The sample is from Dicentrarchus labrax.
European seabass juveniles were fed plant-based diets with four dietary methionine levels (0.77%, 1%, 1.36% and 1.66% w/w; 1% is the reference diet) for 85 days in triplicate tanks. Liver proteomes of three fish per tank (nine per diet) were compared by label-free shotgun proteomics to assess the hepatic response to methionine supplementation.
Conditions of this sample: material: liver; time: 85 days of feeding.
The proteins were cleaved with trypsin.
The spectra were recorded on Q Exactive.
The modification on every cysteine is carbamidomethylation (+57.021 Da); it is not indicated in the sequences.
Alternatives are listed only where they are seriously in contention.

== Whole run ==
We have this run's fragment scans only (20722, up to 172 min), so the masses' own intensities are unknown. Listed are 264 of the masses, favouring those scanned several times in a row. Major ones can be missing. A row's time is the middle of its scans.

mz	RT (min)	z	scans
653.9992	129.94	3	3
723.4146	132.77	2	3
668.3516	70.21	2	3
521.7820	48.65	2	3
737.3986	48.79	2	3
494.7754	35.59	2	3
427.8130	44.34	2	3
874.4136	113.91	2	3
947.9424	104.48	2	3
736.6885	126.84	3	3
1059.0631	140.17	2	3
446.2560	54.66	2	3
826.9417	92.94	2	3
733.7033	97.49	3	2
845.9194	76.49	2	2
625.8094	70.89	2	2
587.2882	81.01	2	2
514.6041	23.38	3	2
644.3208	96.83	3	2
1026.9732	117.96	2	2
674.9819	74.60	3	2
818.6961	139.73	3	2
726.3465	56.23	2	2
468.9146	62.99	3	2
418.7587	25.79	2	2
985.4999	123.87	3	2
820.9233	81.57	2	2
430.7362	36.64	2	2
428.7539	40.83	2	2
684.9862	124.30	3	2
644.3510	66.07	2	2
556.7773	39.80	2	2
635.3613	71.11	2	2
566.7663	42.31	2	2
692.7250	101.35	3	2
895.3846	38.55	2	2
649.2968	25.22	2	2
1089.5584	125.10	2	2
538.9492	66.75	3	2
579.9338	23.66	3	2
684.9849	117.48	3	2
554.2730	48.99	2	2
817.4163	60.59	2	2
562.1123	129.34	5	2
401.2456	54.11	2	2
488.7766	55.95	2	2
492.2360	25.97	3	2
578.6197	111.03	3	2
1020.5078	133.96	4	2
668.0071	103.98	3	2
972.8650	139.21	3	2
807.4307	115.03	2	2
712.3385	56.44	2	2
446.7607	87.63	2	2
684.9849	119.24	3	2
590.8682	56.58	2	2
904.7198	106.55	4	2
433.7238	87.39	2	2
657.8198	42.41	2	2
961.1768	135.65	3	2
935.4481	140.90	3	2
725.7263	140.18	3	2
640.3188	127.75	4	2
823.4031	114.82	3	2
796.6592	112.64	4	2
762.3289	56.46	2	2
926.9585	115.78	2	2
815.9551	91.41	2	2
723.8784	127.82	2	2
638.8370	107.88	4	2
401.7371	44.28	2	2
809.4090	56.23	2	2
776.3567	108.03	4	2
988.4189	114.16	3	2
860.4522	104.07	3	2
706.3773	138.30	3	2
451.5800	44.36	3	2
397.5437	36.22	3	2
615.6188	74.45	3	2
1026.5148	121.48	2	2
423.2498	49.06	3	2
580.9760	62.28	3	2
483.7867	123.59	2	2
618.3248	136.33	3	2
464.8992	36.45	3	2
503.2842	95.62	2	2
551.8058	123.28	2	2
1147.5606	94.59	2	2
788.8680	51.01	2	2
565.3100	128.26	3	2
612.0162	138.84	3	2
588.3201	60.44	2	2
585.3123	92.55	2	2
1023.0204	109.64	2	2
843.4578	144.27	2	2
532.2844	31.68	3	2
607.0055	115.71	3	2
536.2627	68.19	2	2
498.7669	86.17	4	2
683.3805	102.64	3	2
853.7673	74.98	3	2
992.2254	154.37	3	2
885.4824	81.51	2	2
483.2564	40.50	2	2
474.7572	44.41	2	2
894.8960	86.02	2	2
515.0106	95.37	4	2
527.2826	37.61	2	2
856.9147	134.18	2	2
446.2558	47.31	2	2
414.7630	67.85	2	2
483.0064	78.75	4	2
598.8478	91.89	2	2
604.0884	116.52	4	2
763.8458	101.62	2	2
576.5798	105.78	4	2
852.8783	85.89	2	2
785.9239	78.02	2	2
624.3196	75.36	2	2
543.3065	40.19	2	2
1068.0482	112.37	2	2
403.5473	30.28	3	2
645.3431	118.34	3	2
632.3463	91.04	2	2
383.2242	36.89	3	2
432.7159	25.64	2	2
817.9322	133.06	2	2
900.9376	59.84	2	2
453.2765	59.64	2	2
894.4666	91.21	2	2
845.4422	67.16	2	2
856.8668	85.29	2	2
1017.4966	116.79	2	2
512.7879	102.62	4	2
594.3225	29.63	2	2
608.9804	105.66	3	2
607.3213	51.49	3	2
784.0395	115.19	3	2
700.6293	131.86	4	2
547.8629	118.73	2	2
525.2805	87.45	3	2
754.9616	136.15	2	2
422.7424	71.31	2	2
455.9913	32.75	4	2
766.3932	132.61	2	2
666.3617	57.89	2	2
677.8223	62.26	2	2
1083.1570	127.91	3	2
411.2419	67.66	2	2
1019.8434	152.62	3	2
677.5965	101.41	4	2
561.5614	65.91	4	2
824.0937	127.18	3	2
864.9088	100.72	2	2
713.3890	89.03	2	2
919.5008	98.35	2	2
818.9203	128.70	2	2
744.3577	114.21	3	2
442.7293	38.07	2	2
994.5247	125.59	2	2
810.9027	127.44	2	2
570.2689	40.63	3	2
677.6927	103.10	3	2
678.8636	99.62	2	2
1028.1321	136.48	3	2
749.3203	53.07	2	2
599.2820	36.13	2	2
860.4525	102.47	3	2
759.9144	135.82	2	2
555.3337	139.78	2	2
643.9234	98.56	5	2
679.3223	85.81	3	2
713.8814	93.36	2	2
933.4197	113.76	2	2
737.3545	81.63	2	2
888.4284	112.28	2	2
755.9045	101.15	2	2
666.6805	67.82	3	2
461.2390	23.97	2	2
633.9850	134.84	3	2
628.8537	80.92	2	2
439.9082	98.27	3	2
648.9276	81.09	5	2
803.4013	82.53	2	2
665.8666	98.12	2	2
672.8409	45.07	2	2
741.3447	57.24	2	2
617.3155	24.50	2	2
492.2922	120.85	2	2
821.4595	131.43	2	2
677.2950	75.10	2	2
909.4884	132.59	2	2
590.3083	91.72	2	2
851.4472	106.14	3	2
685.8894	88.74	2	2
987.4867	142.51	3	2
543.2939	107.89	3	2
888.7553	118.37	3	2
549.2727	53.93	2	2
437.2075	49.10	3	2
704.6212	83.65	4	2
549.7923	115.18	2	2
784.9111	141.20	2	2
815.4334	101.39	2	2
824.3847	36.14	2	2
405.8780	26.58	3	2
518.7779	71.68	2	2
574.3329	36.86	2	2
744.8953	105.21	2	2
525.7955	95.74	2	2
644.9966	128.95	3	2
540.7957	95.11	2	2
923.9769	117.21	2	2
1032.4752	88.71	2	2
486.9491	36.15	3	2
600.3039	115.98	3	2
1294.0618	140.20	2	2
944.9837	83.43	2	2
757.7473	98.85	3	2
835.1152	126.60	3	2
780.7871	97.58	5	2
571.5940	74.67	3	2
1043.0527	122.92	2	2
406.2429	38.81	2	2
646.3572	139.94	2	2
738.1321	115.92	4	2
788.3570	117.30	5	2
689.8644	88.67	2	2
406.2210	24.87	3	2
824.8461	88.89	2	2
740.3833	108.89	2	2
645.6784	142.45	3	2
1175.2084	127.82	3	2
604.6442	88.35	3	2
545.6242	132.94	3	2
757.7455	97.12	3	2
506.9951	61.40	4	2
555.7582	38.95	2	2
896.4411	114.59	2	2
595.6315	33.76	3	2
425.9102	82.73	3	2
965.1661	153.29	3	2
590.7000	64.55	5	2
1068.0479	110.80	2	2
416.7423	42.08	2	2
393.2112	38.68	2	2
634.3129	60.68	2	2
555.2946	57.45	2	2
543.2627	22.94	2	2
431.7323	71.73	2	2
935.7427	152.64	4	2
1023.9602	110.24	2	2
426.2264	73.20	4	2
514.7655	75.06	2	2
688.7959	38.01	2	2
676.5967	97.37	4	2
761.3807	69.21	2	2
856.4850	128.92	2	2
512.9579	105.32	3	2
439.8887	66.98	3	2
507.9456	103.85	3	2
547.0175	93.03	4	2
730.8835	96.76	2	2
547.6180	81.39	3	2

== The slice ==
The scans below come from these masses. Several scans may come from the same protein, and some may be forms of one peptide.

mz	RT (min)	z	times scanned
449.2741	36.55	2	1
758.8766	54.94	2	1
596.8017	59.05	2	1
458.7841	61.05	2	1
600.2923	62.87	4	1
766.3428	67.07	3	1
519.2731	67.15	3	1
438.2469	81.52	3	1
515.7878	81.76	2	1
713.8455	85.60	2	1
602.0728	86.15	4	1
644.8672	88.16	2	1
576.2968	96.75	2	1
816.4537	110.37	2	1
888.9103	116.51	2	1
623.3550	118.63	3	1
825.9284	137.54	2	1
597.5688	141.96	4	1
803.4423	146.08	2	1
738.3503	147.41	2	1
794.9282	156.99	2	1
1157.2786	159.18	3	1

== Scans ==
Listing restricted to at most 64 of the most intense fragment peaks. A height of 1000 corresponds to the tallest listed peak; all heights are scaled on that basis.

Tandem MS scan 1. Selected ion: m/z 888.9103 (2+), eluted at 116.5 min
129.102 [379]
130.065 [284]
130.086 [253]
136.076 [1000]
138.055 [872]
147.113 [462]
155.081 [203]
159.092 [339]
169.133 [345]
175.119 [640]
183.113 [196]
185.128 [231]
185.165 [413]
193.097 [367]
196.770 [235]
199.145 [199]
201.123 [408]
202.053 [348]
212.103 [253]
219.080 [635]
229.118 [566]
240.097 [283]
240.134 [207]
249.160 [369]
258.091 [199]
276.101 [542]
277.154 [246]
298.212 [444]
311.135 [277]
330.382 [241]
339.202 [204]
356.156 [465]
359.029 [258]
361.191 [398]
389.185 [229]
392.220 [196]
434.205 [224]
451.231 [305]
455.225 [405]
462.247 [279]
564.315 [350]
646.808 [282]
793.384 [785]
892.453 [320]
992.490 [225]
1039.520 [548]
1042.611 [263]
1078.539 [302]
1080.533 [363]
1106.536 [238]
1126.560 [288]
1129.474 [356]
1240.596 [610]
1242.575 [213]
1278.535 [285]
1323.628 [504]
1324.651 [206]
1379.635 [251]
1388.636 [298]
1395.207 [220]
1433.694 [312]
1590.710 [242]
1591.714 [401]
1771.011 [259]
Annotated peaks: none made
Likeliest peptide: no peptide assigned

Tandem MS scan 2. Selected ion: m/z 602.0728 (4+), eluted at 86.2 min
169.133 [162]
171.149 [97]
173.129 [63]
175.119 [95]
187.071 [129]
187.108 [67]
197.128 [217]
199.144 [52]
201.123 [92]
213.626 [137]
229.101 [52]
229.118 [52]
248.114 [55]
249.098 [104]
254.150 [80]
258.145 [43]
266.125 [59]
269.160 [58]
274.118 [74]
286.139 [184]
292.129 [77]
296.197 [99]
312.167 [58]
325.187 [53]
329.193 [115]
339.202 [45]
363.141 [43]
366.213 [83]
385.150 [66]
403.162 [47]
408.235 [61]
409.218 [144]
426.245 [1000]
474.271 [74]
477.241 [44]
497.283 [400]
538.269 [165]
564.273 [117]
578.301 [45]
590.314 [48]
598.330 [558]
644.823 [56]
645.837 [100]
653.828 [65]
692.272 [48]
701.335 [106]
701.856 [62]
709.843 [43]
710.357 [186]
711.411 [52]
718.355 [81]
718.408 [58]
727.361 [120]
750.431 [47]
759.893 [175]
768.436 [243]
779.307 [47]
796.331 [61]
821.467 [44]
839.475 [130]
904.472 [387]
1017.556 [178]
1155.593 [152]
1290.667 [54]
Annotated peaks: 169.133: internal PV-CO, 171.149: internal VV-CO, 175.119: y1, 187.108: internal VS, 197.128: internal PV, 199.144: internal VV, 213.626: y4++, 248.114: b2-H2O, 249.098: b2-NH3, 266.125: b2, 296.197: internal PVV, 312.167: y3-NH3, 329.193: y3, 363.141: b3-NH3, 408.235: y4-H2O, 409.218: y4-NH3, 426.245: y4, 497.283: y5, 598.330: y6, 644.823: b13-H2O++, 653.828: b13++, 692.272: b7-NH3, 711.411: y7, 718.355: b14-H2O++, 727.361: b14++, 750.431: y8-H2O, 768.436: y8, 779.307: b8-NH3, 796.331: b8, 821.467: y9-H2O, 839.475: y9, 904.472: b18++
Likeliest peptide: QHNSGANSKPVVSFIAGLTAPPGR (secure, 99%)

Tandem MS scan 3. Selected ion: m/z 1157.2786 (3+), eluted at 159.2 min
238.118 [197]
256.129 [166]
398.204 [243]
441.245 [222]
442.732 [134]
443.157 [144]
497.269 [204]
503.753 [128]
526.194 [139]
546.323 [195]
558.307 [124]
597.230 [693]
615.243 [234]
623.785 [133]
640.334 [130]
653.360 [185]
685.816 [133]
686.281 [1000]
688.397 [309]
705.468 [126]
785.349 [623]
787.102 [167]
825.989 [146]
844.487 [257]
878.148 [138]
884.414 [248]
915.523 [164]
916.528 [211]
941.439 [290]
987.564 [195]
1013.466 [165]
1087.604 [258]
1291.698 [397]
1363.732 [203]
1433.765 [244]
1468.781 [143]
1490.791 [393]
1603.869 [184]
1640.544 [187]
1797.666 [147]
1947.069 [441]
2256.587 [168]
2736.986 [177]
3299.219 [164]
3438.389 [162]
Annotated peaks: 238.118: internal PGT-H2O, 256.129: internal PGT, 398.204: internal PGTAA, 443.157: b4, 497.269: internal PGTAAV, 526.194: b5-H2O, 546.323: y6, 597.230: b6-H2O, 615.243: b6, 686.281: b7, 688.397: y8, 785.349: b8, 844.487: y10, 884.414: b9, 915.523: y11, 941.439: b10, 1087.604: y13, 1291.698: y15, 1433.765: y17, 1490.791: y18, 1603.869: y19, 1947.069: y22
Likeliest peptide: [+42.0106]-MDPGTAAVVGAAGAVAAAPFVLGAAGFTAAGVAAGSIAAK (probable, 90%)

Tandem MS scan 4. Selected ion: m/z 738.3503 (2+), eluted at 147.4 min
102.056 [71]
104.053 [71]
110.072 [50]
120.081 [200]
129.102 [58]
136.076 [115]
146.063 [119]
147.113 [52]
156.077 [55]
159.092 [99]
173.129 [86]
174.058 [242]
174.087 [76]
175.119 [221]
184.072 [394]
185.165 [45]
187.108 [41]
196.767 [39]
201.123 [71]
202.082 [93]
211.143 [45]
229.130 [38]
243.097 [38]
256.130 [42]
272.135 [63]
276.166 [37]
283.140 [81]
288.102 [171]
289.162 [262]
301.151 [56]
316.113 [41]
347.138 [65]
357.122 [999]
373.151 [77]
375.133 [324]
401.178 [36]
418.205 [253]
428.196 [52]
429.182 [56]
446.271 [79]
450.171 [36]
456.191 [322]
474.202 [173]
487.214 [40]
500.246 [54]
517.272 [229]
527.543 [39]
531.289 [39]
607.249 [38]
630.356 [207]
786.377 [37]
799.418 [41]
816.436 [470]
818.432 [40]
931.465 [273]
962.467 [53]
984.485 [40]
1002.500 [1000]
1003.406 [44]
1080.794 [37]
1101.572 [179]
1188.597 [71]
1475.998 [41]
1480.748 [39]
Annotated peaks: 102.056: E immonium, 104.053: M immonium, 146.063: a1, 159.092: W immonium, 174.058: b1, 174.087: internal NS-CO, 175.119: y1, 184.072: internal NS-H2O, 187.108: internal SV, 202.082: internal NS, 272.135: y2-NH3, 283.140: internal NSV-H2O, 288.102: b2, 289.162: y2, 301.151: internal NSV, 347.138: a3, 357.122: b3-H2O, 373.151: internal ADW, 375.133: b3, 401.178: y3-NH3, 418.205: y3, 456.191: b4-H2O, 474.202: b4, 500.246: y4-NH3, 517.272: y4, 630.356: y5, 816.436: y6, 931.465: y7, 984.485: y8-H2O, 1002.500: y8, 1101.572: y9, 1188.597: y10
Likeliest peptide: [+42.0106]-MNSVADWLVENR (secure, 99%)

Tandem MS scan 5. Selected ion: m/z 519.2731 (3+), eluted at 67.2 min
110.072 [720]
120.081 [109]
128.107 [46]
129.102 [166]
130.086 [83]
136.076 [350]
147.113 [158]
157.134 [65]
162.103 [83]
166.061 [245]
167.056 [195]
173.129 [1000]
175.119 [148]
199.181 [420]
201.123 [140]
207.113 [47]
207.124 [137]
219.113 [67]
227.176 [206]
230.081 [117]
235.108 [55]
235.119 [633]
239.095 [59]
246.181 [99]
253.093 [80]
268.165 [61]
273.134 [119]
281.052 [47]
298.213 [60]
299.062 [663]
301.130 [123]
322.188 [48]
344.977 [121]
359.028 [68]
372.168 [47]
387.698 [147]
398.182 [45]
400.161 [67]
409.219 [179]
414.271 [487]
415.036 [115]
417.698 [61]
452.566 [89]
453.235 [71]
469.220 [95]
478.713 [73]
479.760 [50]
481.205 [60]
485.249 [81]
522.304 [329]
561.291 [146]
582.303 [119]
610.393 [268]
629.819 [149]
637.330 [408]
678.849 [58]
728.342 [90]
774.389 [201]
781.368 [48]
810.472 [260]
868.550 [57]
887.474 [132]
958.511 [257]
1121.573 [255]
Annotated peaks: 110.072: H immonium, 120.081: F immonium, 136.076: Y immonium, 173.129: a2, 175.119: y1, 201.123: b2, 207.113: internal YA-CO, 207.124: internal PH-CO, 235.108: internal YA, 235.119: internal PH, 253.093: internal HD, 273.134: internal HY-CO, 301.130: internal HY, 322.188: y2, 372.168: internal HYA, 387.698: y6++, 398.182: internal PHY, 409.219: y3, 452.566: y11+++, 469.220: internal PHYA, 479.760: y8++, 485.249: internal HYAL, 522.304: y4, 561.291: y9++, 582.303: internal PHYAL, 629.819: y10++, 637.330: y5, 774.389: y6, 887.474: y7, 958.511: y8, 1121.573: y9
Likeliest peptide: SLPHYALHDISFR (secure, 99%)

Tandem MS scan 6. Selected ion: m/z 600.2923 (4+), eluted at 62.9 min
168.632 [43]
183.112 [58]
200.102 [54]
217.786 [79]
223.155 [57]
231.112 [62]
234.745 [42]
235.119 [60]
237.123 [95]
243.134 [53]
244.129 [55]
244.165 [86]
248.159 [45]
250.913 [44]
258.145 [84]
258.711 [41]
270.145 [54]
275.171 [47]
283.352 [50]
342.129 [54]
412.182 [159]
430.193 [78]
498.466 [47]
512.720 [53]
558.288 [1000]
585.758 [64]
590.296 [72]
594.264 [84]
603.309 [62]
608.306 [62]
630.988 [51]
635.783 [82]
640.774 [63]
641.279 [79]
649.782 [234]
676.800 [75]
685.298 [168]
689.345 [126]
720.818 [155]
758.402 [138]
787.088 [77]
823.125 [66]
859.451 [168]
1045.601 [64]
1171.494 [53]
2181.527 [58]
Annotated peaks: 200.102: internal AQ, 258.145: y2-NH3, 275.171: y2, 412.182: internal PGEQ, 558.288: y5, 640.774: b11-H2O++, 641.279: b11-H2O++ M+1, 649.782: b11++, 685.298: b12++, 720.818: b13++, 758.402: y7, 859.451: y8
Likeliest peptide: EFAQHHSADFQAAVTSLPGEQK (probable, 90%)

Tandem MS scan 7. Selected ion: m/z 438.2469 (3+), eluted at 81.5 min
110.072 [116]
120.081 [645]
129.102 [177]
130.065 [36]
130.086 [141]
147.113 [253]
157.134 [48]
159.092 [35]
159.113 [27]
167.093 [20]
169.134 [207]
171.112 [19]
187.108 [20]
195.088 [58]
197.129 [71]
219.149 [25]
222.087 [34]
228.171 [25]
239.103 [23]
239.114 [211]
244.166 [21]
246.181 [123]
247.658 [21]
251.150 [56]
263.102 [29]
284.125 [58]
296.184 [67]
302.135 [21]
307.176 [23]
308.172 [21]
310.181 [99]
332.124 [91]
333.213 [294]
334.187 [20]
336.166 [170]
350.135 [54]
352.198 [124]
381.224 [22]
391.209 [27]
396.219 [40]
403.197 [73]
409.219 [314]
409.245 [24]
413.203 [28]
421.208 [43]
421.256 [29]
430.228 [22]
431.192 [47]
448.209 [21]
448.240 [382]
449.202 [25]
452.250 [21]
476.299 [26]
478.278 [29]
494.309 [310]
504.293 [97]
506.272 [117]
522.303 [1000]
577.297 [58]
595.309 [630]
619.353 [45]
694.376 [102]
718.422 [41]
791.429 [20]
Annotated peaks: 110.072: H immonium, 120.081: F immonium, 129.102: y1-H2O, 130.086: y1-NH3, 147.113: y1, 159.113: internal SV-CO, 169.134: internal PV-CO, 171.112: internal LG, 187.108: internal SV, 197.129: internal PV, 228.171: y2-H2O, 239.114: b2, 246.181: y2, 251.150: internal HL, 263.102: internal FN[+0.9840], 284.125: internal N[+0.9840]SV-H2O, 302.135: internal N[+0.9840]SV, 308.172: internal HLG, 310.181: b6++, 332.124: internal FN[+0.9840]S-H2O, 333.213: y3, 334.187: b3-H2O, 350.135: internal FN[+0.9840]S, 352.198: b3, 381.224: a4, 391.209: b4-H2O, 396.219: y7++, 409.219: b4, 421.256: internal HLGL, 430.228: y4-H2O, 448.240: y4, 449.202: internal VFN[+0.9840]S, 494.309: a5, 504.293: b5-H2O, 522.303: b5, 577.297: y5-H2O, 595.309: y5, 619.353: b6, 694.376: y6, 718.422: b7, 791.429: y7
Likeliest peptide: THLGLPVFN[+0.9840]SVK (secure, 99%)

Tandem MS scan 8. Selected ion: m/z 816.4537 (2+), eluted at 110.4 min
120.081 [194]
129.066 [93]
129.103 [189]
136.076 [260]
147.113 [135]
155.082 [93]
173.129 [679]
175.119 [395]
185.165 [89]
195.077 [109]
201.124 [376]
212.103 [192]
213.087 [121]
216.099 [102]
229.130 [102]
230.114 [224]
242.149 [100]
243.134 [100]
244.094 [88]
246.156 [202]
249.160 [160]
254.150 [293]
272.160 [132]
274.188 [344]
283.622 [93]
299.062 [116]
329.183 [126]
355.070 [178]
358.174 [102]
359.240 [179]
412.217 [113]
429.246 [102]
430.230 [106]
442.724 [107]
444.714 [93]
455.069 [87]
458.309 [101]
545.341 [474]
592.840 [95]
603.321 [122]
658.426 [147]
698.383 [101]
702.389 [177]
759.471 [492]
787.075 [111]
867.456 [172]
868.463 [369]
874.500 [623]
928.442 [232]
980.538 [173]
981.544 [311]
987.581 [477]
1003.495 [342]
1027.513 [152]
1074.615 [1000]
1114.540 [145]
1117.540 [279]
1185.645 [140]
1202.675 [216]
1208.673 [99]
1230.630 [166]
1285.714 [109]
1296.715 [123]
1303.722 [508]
Annotated peaks: 173.129: a2, 175.119: y1, 201.124: b2, 212.103: internal QT-H2O, 216.099: internal QS, 229.130: y2-NH3, 230.114: internal QT, 242.149: internal LQ, 246.156: y2, 329.183: b3, 358.174: internal QTQ, 359.240: y3, 412.217: b4-H2O, 430.230: b4, 458.309: y4, 545.341: y5, 592.840: y11-H2O++, 658.426: y6, 759.471: y7, 874.500: y8, 987.581: y9, 1074.615: y10, 1185.645: y11-NH3, 1202.675: y11, 1285.714: y12-H2O, 1303.722: y12
Likeliest peptide: SLQTQSLDTLSVLAR (secure, 99%)
Looks chimeric with: ASLMLNWDVSNGVAR, 2+, precursor 816.91. Ions: 272.160: b3, 603.321: y6, 702.389: y7, 1003.495: y9, 1117.540: b10, 1230.630: y11

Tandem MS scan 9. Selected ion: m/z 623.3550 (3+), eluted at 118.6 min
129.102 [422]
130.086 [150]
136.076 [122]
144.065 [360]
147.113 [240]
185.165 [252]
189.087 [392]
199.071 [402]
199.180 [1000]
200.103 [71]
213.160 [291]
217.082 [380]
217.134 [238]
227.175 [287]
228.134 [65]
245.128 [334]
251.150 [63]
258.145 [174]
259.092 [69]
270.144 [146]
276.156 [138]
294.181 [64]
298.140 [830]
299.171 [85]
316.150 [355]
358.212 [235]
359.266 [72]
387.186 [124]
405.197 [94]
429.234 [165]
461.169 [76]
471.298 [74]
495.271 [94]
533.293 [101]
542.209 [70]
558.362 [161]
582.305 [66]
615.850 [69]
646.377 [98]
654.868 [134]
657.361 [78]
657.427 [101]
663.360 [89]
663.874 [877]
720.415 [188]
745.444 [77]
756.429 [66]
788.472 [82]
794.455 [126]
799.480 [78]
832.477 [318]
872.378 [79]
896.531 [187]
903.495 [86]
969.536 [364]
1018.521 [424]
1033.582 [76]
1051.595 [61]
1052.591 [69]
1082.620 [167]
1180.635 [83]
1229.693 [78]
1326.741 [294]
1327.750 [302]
Annotated peaks: 129.102: y1-H2O, 130.086: y1-NH3, 147.113: y1, 185.165: internal VI-CO, 189.087: a2, 199.071: b2-H2O, 213.160: internal VI, 217.082: b2, 217.134: internal PF-CO, 245.128: internal PF, 251.150: internal LH, 258.145: y2-H2O, 259.092: internal EE, 276.156: y2, 298.140: b3-H2O, 316.150: b3, 358.212: internal IPF, 387.186: y3-H2O, 405.197: y3, 429.234: b4, 471.298: internal IIPF, 495.271: internal PFLH, 533.293: y4, 582.305: internal PFLHS, 646.377: y5, 654.868: y11-H2O++, 663.874: y11++, 720.415: y12++, 745.444: y6, 832.477: y7, 969.536: y8, 1082.620: y9, 1229.693: y10, 1326.741: y11, 1327.750: y11 M+1
Likeliest peptide: DTVIIPFLHSVLKEEK (secure, 99%)
Looks chimeric with: LIDDMVAQVLK, 2+, precursor 622.85. Ions: 227.175: b2, 359.266: y3, 558.362: y5, 657.427: y6, 788.472: y7, 903.495: y8, 1018.521: y9

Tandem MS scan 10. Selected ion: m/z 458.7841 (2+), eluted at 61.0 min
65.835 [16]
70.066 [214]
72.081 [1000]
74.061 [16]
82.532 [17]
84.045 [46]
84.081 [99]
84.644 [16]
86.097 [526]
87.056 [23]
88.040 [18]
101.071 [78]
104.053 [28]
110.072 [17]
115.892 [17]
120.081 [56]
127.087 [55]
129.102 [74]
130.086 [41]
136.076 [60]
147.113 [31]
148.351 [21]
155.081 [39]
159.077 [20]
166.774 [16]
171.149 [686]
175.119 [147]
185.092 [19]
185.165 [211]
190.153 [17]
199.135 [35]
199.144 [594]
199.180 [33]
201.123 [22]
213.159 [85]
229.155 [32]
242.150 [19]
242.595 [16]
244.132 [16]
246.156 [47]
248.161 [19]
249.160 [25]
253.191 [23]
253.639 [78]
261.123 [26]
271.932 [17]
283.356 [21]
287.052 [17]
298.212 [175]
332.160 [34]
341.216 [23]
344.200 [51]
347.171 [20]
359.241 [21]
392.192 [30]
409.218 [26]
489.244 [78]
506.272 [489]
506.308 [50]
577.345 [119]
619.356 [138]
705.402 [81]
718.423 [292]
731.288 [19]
Annotated peaks: 70.066: P immonium, 72.081: V immonium, 86.097: L/I immonium, 136.076: Y immonium, 171.149: a2, 175.119: y1, 185.165: internal VI-CO, 199.144: b2, 213.159: internal VI, 246.156: y2, 253.639: y4++, 261.123: internal PY, 298.212: b3, 332.160: internal PYA, 392.192: y3-NH3, 409.218: y3, 489.244: y4-NH3, 506.272: y4, 619.356: y5, 718.423: y6
Likeliest peptide: VVVIPYAR (secure, 99%)

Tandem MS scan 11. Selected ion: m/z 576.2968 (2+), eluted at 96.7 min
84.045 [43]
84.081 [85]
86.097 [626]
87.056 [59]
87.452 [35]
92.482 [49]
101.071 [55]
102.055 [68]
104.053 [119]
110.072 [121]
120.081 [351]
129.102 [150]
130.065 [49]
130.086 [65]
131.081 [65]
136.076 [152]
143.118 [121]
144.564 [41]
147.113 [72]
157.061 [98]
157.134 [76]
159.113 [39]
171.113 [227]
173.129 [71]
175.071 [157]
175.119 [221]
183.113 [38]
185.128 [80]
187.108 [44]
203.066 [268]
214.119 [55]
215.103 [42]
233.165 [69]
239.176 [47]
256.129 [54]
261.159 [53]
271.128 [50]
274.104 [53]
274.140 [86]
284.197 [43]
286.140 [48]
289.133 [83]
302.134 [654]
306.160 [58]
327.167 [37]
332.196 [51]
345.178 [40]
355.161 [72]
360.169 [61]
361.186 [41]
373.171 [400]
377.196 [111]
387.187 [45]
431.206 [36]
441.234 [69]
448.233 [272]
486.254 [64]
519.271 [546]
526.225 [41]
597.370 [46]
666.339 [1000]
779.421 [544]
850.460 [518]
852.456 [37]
Annotated peaks: 86.097: L/I immonium, 104.053: M immonium, 120.081: F immonium, 143.118: internal VA-CO, 157.134: internal AL-CO, 171.113: internal VA, 175.071: a2, 175.119: y1, 185.128: internal AL, 187.108: internal DV-CO, 203.066: b2, 214.119: internal AAA, 215.103: internal DV, 233.165: internal LF-CO, 261.159: internal LF, 274.140: a3, 284.197: internal VAL, 286.140: internal DVA, 289.133: y2-NH3, 302.134: b3, 306.160: y2, 332.196: internal ALF, 345.178: a4, 355.161: b4-H2O, 360.169: y3-NH3, 361.186: internal FAAA, 373.171: b4, 377.196: y3, 431.206: y4-NH3, 448.233: y4, 486.254: b5, 519.271: y5, 666.339: y6, 779.421: y7, 850.460: y8
Likeliest peptide: SDVALFAAAMR (secure, 99%)

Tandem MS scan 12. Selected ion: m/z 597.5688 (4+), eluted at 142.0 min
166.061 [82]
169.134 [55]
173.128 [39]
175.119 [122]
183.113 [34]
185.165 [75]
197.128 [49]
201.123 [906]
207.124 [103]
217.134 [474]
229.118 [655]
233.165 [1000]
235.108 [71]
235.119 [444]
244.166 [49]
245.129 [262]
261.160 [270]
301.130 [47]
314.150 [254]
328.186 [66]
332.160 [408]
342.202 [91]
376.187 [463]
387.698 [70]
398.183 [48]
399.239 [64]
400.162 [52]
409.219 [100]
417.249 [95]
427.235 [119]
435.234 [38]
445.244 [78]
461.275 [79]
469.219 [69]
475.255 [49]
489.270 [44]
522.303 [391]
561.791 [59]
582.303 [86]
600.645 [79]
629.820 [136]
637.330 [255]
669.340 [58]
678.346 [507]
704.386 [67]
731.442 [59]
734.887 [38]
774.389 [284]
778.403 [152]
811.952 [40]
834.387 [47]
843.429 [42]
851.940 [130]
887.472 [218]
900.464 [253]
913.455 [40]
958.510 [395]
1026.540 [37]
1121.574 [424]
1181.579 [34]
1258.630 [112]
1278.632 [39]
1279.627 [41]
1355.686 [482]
Compared with scan 5, this peptide measures about 831.45 Da heavier. The peaks in common include scan 5's y4, y5, y6, y6++, y7, y8, y9 and y10++.
Annotated peaks: 169.134: internal VP-CO, 173.128: internal SL-CO, 175.119: y1, 183.113: internal SL-H2O, 197.128: internal VP, 201.123: internal SL, 207.124: internal PH-CO, 217.134: internal PF-CO, 229.118: internal LD, 233.165: a2, 235.108: internal FS, 235.119: internal PH, 245.129: internal PF, 261.160: b2, 301.130: internal HY, 314.150: internal PFS-H2O, 328.186: internal DIV, 332.160: internal PFS, 342.202: internal LDI, 376.187: b3, 387.698: y6++, 398.183: internal PHY, 409.219: y3, 435.234: y7-H2O++, 445.244: internal PFSL, 461.275: a4, 469.219: internal PHYA, 489.270: b4, 522.303: y4, 582.303: internal PHYAL, 600.645: y15+++, 629.820: y10++, 637.330: y5, 669.340: y11-H2O++, 678.346: y11++, 734.887: y12++, 774.389: y6, 778.403: y13++, 843.429: y14-NH3++, 851.940: y14++, 887.472: y7, 900.464: y15++, 958.510: y8, 1121.574: y9, 1258.630: y10, 1355.686: y11
Likeliest peptide: FLDIVPFSLPHYALHDISFR (secure, 99%)

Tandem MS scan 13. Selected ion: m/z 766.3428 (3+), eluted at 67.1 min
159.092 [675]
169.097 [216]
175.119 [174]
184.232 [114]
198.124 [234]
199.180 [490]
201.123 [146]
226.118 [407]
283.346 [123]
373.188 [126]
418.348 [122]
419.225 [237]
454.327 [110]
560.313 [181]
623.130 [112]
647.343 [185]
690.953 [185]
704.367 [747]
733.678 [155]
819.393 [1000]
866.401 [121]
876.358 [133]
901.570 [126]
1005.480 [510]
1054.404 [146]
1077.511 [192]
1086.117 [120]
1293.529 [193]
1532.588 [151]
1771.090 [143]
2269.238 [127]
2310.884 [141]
Annotated peaks: 159.092: W immonium, 175.119: y1, 560.313: y6, 647.343: y7, 704.367: y8, 876.358: b7-H2O, 1054.404: b8, 1293.529: b11
Likeliest peptide: EWPHQSECPAAWNGSGAVSAR (probable, 90%)

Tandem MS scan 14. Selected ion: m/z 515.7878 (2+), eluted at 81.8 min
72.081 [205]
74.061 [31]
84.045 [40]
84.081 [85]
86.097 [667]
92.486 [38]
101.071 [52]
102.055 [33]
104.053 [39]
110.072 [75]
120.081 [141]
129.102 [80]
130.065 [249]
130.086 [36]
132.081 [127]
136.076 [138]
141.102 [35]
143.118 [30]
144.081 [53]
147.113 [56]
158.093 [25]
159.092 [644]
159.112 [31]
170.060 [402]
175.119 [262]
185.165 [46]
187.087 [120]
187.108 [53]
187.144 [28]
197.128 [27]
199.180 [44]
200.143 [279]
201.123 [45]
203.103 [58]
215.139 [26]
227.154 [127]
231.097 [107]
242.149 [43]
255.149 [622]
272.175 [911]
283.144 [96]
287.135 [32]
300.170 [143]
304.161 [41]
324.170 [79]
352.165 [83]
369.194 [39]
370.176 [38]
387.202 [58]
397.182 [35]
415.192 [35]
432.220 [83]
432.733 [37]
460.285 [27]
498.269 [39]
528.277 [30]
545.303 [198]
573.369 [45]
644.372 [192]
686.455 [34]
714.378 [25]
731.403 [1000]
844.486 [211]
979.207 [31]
Annotated peaks: 72.081: V immonium, 84.045: E-H2O immonium, 86.097: L/I immonium, 101.071: Q immonium, 102.055: E immonium, 158.093: y1-NH3, 159.092: W immonium, 159.112: internal SV-CO, 175.119: y1, 187.108: internal SV, 201.123: internal LS, 242.149: internal LQ, 272.175: a2, 287.135: y2-NH3, 300.170: b2, 304.161: y2, 369.194: b3-H2O, 387.202: b3, 415.192: y3-NH3, 432.220: y3, 528.277: y4-NH3, 545.303: y4, 644.372: y5, 714.378: y6-NH3, 731.403: y6, 844.486: y7
Likeliest peptide: WLSVLQER (secure, 99%)

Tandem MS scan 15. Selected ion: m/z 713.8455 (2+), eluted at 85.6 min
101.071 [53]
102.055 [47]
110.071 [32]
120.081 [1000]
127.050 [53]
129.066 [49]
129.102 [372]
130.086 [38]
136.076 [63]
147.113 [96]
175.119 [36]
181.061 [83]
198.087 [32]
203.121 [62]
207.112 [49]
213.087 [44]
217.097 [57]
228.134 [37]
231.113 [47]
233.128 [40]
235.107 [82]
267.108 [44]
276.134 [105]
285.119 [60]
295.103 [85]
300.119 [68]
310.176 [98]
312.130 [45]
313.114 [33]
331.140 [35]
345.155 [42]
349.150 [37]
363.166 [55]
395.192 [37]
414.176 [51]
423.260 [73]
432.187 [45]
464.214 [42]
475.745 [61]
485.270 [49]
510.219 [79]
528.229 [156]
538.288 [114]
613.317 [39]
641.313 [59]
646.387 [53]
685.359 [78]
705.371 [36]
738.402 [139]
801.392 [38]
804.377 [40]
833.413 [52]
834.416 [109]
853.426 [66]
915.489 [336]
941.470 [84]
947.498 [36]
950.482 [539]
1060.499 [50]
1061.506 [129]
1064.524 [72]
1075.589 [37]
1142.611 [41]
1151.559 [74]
Annotated peaks: 101.071: a2, 120.081: F immonium, 129.066: b2, 129.102: y1-H2O, 130.086: y1-NH3, 136.076: Y immonium, 147.113: y1, 207.112: internal FS-CO, 213.087: internal PD, 217.097: internal FS-H2O, 235.107: internal FS, 276.134: b3, 300.119: internal PDS, 310.176: y2, 331.140: internal FSN-H2O, 345.155: b4-H2O, 349.150: internal FSN, 363.166: b4, 423.260: y3, 475.745: y8++, 528.229: internal PDSLD, 538.288: y4, 641.313: internal PDSLDL, 738.402: y6, 853.426: y7, 950.482: y8, 1064.524: y9, 1151.559: y10
Likeliest peptide: GAFSNPDSLDLYK (secure, 99%)

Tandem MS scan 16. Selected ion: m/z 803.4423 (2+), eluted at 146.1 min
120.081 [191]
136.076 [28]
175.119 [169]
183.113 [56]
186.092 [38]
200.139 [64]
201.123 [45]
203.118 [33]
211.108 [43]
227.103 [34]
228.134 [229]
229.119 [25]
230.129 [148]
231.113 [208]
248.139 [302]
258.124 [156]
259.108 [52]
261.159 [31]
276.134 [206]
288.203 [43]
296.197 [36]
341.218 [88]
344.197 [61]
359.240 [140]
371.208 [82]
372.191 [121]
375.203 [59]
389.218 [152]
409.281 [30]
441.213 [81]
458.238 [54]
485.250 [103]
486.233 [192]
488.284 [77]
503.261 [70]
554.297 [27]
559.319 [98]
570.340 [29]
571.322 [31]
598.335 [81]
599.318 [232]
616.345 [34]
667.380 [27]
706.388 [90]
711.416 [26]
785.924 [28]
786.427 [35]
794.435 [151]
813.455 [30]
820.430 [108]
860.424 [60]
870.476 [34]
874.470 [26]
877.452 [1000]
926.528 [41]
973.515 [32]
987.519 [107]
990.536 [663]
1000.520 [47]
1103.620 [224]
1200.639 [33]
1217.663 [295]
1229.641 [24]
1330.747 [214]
Annotated peaks: 120.081: F immonium, 175.119: y1, 200.139: internal LN-CO, 228.134: internal LN, 248.139: a2, 258.124: b2-H2O, 259.108: b2-NH3, 261.159: internal FL, 276.134: b2, 288.203: y2, 341.218: internal LNL, 359.240: y3, 371.208: b3-H2O, 372.191: b3-NH3, 375.203: internal FLN, 389.218: b3, 485.250: b4-H2O, 486.233: b4-NH3, 488.284: y4, 503.261: b4, 559.319: y5, 598.335: b5-H2O, 599.318: b5-NH3, 616.345: b5, 706.388: y6, 711.416: b6-H2O, 794.435: p-H2O++, 820.430: y7, 860.424: y8-NH3, 877.452: y8, 973.515: y9-NH3, 990.536: y9, 1103.620: y10, 1200.639: y11-NH3, 1217.663: y11, 1229.641: b11-H2O, 1330.747: y12
Likeliest peptide: QFLNLLGNFAEALR (secure, 99%)

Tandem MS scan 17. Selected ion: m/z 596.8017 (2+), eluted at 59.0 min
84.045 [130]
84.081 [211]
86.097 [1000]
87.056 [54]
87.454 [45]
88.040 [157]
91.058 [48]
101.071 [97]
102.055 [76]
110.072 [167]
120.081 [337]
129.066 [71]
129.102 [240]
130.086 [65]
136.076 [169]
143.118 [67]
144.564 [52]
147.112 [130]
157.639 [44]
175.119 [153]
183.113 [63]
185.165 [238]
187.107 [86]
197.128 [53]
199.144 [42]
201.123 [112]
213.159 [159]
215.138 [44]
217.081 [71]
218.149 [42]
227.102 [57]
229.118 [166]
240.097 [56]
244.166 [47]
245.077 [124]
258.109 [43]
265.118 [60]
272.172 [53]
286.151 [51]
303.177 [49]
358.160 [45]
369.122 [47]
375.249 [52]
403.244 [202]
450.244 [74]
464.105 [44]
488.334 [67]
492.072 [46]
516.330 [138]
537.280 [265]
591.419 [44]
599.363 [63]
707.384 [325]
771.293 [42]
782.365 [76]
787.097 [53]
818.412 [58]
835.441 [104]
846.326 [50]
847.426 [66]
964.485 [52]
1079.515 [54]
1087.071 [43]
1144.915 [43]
Annotated peaks: 84.045: E-H2O immonium, 86.097: L/I immonium, 88.040: D immonium, 101.071: Q immonium, 102.055: E immonium, 120.081: F immonium, 175.119: y1, 201.123: a2, 217.081: internal DE-CO, 229.118: b2, 240.097: internal EQ-H2O, 245.077: internal DE, 258.109: internal EQ, 286.151: y2-NH3, 303.177: y2, 358.160: b3, 450.244: y3, 537.280: y4, 707.384: y6, 818.412: y7-NH3, 835.441: y7, 964.485: y8, 1079.515: y9
Likeliest peptide: LDEQGLSFQR (secure, 99%)

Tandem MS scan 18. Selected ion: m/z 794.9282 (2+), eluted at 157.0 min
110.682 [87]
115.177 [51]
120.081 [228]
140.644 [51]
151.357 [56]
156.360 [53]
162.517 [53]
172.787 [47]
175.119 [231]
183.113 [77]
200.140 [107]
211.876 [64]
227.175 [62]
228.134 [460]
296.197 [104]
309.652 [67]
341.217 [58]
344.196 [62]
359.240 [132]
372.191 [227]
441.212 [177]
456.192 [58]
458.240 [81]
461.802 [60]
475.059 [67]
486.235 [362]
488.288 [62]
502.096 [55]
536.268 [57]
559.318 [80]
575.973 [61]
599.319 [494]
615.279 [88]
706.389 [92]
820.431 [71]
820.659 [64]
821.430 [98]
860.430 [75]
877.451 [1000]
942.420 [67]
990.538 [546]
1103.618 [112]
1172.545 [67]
Relative to scan 16, the neutral mass is about 17.03 Da lighter. Recurring here: that scan's y3, y4, y5, y6, y7, y8, y9 and y10. Shifted by that mass: scan 16's b3 to 372.191, b4 to 486.235, b5 to 599.319.
Annotated peaks: 120.081: F immonium, 175.119: y1, 200.140: internal LN-CO, 227.175: internal LL, 228.134: internal LN, 341.217: internal LNL, 344.196: a3, 359.240: y3, 372.191: b3, 458.240: a4, 486.235: b4, 488.288: y4, 559.318: y5, 599.319: b5, 706.389: y6, 820.431: y7, 860.430: y8-NH3, 877.451: y8, 990.538: y9, 1103.618: y10
Likeliest peptide: [-17.0265]-QFLNLLGNFAEALR (secure, 99%)

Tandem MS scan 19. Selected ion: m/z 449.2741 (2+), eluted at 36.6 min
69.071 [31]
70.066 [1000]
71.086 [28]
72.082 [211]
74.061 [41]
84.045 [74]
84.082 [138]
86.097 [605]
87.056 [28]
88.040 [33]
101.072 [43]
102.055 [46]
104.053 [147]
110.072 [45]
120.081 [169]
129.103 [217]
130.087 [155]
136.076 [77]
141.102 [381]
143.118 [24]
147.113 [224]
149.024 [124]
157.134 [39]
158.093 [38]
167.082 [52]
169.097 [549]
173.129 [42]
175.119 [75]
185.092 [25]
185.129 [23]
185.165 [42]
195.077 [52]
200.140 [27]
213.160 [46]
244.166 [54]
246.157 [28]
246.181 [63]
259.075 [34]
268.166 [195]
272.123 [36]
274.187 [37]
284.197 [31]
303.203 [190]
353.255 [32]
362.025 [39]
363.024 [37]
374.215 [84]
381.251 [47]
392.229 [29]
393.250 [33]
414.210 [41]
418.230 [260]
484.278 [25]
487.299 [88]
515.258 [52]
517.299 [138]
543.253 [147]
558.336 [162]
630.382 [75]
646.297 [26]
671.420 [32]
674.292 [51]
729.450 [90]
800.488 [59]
Annotated peaks: 70.066: P immonium, 72.082: V immonium, 84.045: E-H2O immonium, 84.082: K-NH3 immonium, 86.097: L/I immonium, 102.055: E immonium, 129.103: y1-H2O, 130.087: y1-NH3, 141.102: a2, 147.113: y1, 157.134: internal LA-CO, 169.097: b2, 185.129: internal LA, 185.165: internal VL-CO, 213.160: internal VL, 268.166: b3, 284.197: internal VLA, 353.255: a4, 381.251: b4, 517.299: y5, 630.382: y6, 729.450: y7
Likeliest peptide: APVLALEGK (uncertain, 55%) or AVPLALEGK (outside chance, 20%) or anything else (outside chance, 25%)
The peaks leave doubt about the order of one residue pair.
Looks chimeric with: REQEMIALQAR, 3+, precursor 448.91. Ions: 175.119: y1, 246.157: y2, 374.215: y3, 414.210: b3, 487.299: y4, 543.253: b4, 558.336: y5, 671.420: y6, 674.292: b5

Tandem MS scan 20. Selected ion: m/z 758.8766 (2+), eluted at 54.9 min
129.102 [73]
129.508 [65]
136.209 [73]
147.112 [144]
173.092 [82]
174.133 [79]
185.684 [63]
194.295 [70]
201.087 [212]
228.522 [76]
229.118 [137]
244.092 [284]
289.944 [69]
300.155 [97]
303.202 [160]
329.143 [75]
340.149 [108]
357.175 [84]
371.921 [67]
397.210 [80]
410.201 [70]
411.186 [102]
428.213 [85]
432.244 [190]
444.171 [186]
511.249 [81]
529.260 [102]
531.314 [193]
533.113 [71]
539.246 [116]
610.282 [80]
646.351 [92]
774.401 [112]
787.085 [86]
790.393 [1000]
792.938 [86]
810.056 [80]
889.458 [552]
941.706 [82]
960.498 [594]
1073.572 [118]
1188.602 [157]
Annotated peaks: 129.102: y1-H2O, 147.112: y1, 173.092: a2, 201.087: b2, 229.118: internal DL, 244.092: internal QD, 300.155: internal DLA, 303.202: y3, 329.143: b3, 357.175: internal QDL, 428.213: internal QDLA, 432.244: y4, 444.171: b4, 531.314: y5, 539.246: b5-H2O, 610.282: b6-H2O, 790.393: y8, 889.458: y9, 960.498: y10, 1073.572: y11, 1188.602: y12
Likeliest peptide: AEQDLAVGSDVEGVK (secure, 99%)

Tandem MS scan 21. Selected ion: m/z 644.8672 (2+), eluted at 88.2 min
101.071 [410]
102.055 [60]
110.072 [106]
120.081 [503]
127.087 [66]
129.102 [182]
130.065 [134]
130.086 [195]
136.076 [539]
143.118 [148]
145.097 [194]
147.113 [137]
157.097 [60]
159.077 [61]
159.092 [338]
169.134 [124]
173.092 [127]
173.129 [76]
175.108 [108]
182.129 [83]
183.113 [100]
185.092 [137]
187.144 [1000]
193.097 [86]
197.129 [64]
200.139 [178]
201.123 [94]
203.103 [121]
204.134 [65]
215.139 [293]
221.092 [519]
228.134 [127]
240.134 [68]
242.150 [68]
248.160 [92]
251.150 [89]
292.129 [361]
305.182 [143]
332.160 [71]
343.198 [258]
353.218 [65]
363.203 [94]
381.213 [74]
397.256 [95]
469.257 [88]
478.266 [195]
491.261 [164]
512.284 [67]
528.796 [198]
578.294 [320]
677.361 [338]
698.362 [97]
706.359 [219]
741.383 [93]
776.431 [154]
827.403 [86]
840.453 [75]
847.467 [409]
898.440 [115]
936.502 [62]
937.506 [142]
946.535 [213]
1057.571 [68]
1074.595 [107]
Annotated peaks: 101.071: Q immonium, 129.102: y1-H2O, 130.086: y1-NH3, 147.113: y1, 159.077: internal GT, 159.092: W immonium, 187.144: a2, 197.129: b2-H2O, 200.139: internal QV-CO, 215.139: b2, 228.134: internal QV, 242.150: internal IQ, 248.160: y2, 305.182: y3, 343.198: b3, 491.261: y4, 528.796: y10-H2O++, 578.294: y5, 677.361: y6, 776.431: y7, 847.467: y8, 946.535: y9, 1057.571: y10-NH3, 1074.595: y10
Likeliest peptide: TIQVAVVSWGTK (secure, 99%)
Looks chimeric with: YGAVWTGDNAAEWDHLK, 3+, precursor 644.97. Ions: 221.092: b2, 292.129: b3, 397.256: y3, 512.284: y4, 698.362: y5, 827.403: y6, 898.440: y7

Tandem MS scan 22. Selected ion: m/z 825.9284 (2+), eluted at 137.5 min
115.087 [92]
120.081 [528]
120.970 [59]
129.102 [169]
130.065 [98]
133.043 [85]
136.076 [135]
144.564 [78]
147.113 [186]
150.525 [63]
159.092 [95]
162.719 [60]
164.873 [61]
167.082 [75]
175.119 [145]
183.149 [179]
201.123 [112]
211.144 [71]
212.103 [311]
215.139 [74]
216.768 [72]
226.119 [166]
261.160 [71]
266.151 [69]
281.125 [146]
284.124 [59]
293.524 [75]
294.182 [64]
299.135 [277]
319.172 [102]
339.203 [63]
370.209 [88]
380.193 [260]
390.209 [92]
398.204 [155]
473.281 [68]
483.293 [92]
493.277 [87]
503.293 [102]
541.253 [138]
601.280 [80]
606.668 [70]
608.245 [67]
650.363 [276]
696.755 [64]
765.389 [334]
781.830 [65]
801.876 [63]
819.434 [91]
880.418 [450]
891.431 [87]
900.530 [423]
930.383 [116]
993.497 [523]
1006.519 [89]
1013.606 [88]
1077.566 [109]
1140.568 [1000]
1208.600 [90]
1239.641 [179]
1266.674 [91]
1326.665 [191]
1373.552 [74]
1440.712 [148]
Annotated peaks: 120.081: F immonium, 175.119: y1, 183.149: a2, 211.144: b2, 212.103: internal PN, 261.160: internal FL, 281.125: internal PNS-H2O, 299.135: internal PNS, 319.172: y3, 390.209: y4, 398.204: internal PNSV, 493.277: b5-H2O, 503.293: y5, 650.363: y6, 765.389: y7, 880.418: y8, 993.497: y9, 1140.568: y10, 1239.641: y11, 1326.665: y12, 1440.712: y13
Likeliest peptide: IPNSVFLDDFLASGR (secure, 99%)

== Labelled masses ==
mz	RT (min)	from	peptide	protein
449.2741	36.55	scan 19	APVLALEGK (uncertain)	-
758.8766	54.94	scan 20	AEQDLAVGSDVEGVK	stxbp3
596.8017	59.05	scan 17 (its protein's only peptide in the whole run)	LDEQGLSFQR	sipa1l1 (rests on one peptide)
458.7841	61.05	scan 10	VVVIPYAR	aacs
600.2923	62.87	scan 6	EFAQHHSADFQAAVTSLPGEQK	Importin 4 (A0A8C4E1N5)
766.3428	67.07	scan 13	EWPHQSECPAAWNGSGAVSAR	stxbp3
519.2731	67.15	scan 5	SLPHYALHDISFR	Cytochrome P450 2G1 (A0A8C4ENN1)
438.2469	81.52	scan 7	THLGLPVFN[+0.9840]SVK	SUCLG1
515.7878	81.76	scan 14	WLSVLQER	aacs
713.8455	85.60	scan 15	GAFSNPDSLDLYK	aacs
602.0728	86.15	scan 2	QHNSGANSKPVVSFIAGLTAPPGR	SUCLG1
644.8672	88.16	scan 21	TIQVAVVSWGTK	C3/C5 convertase (A0A8C4EH92)
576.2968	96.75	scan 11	SDVALFAAAMR	aacs
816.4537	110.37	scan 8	SLQTQSLDTLSVLAR	Importin 4 (A0A8C4E1N5)
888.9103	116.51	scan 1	unknown	-
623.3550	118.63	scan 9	DTVIIPFLHSVLKEEK	Cytochrome P450 2G1 (A0A8C4ENN1)
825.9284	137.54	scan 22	IPNSVFLDDFLASGR	aacs
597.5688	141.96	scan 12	FLDIVPFSLPHYALHDISFR	Cytochrome P450 2G1 (A0A8C4ENN1)
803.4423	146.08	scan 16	QFLNLLGNFAEALR	Cytochrome P450 2G1 (A0A8C4ENN1)
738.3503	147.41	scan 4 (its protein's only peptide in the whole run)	[+42.0106]-MNSVADWLVENR	rpz5 (rests on one peptide)
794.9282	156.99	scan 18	[-17.0265]-QFLNLLGNFAEALR	Cytochrome P450 2G1 (A0A8C4ENN1)
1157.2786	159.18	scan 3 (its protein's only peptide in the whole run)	[+42.0106]-MDPGTAAVVGAAGAVAAAPFVLGAAGFTAAGVAAGSIAAK	isg12 (rests on one peptide)

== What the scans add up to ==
- Scans 2 and 7: 2 peptides of Succinate--CoA ligase [ADP/GDP-forming] subunit alpha, mitochondrial (SUCLG1, A0A8C4J0E8). These scans cover residues 72-83 and 250-273 of its 324 residues.
- Scans 5, 9, 12, 16 and 18: 4 peptides of Cytochrome P450 2G1 (LOC127363091, A0A8C4ENN1). These scans cover residues 195-208, 360-379 and 386-401 of its 492 residues.
- Scans 6 and 8: 2 peptides of Importin 4 (A0A8C4E1N5). These scans cover residues 554-568 and 1077-1098 of its 1108 residues.
- Scans 10, 11, 14, 15 and 22: 5 peptides of Acetoacetyl-CoA synthetase (aacs, A0A8C4HZ94). These scans cover residues 138-148, 238-245, 255-269, 388-395 and 656-668 of its 676 residues.
- Scans 13 and 20: 2 peptides of Syntaxin binding protein 3 (stxbp3, A0A8C4GL94). These scans cover residues 364-378 and 491-511 of its 592 residues.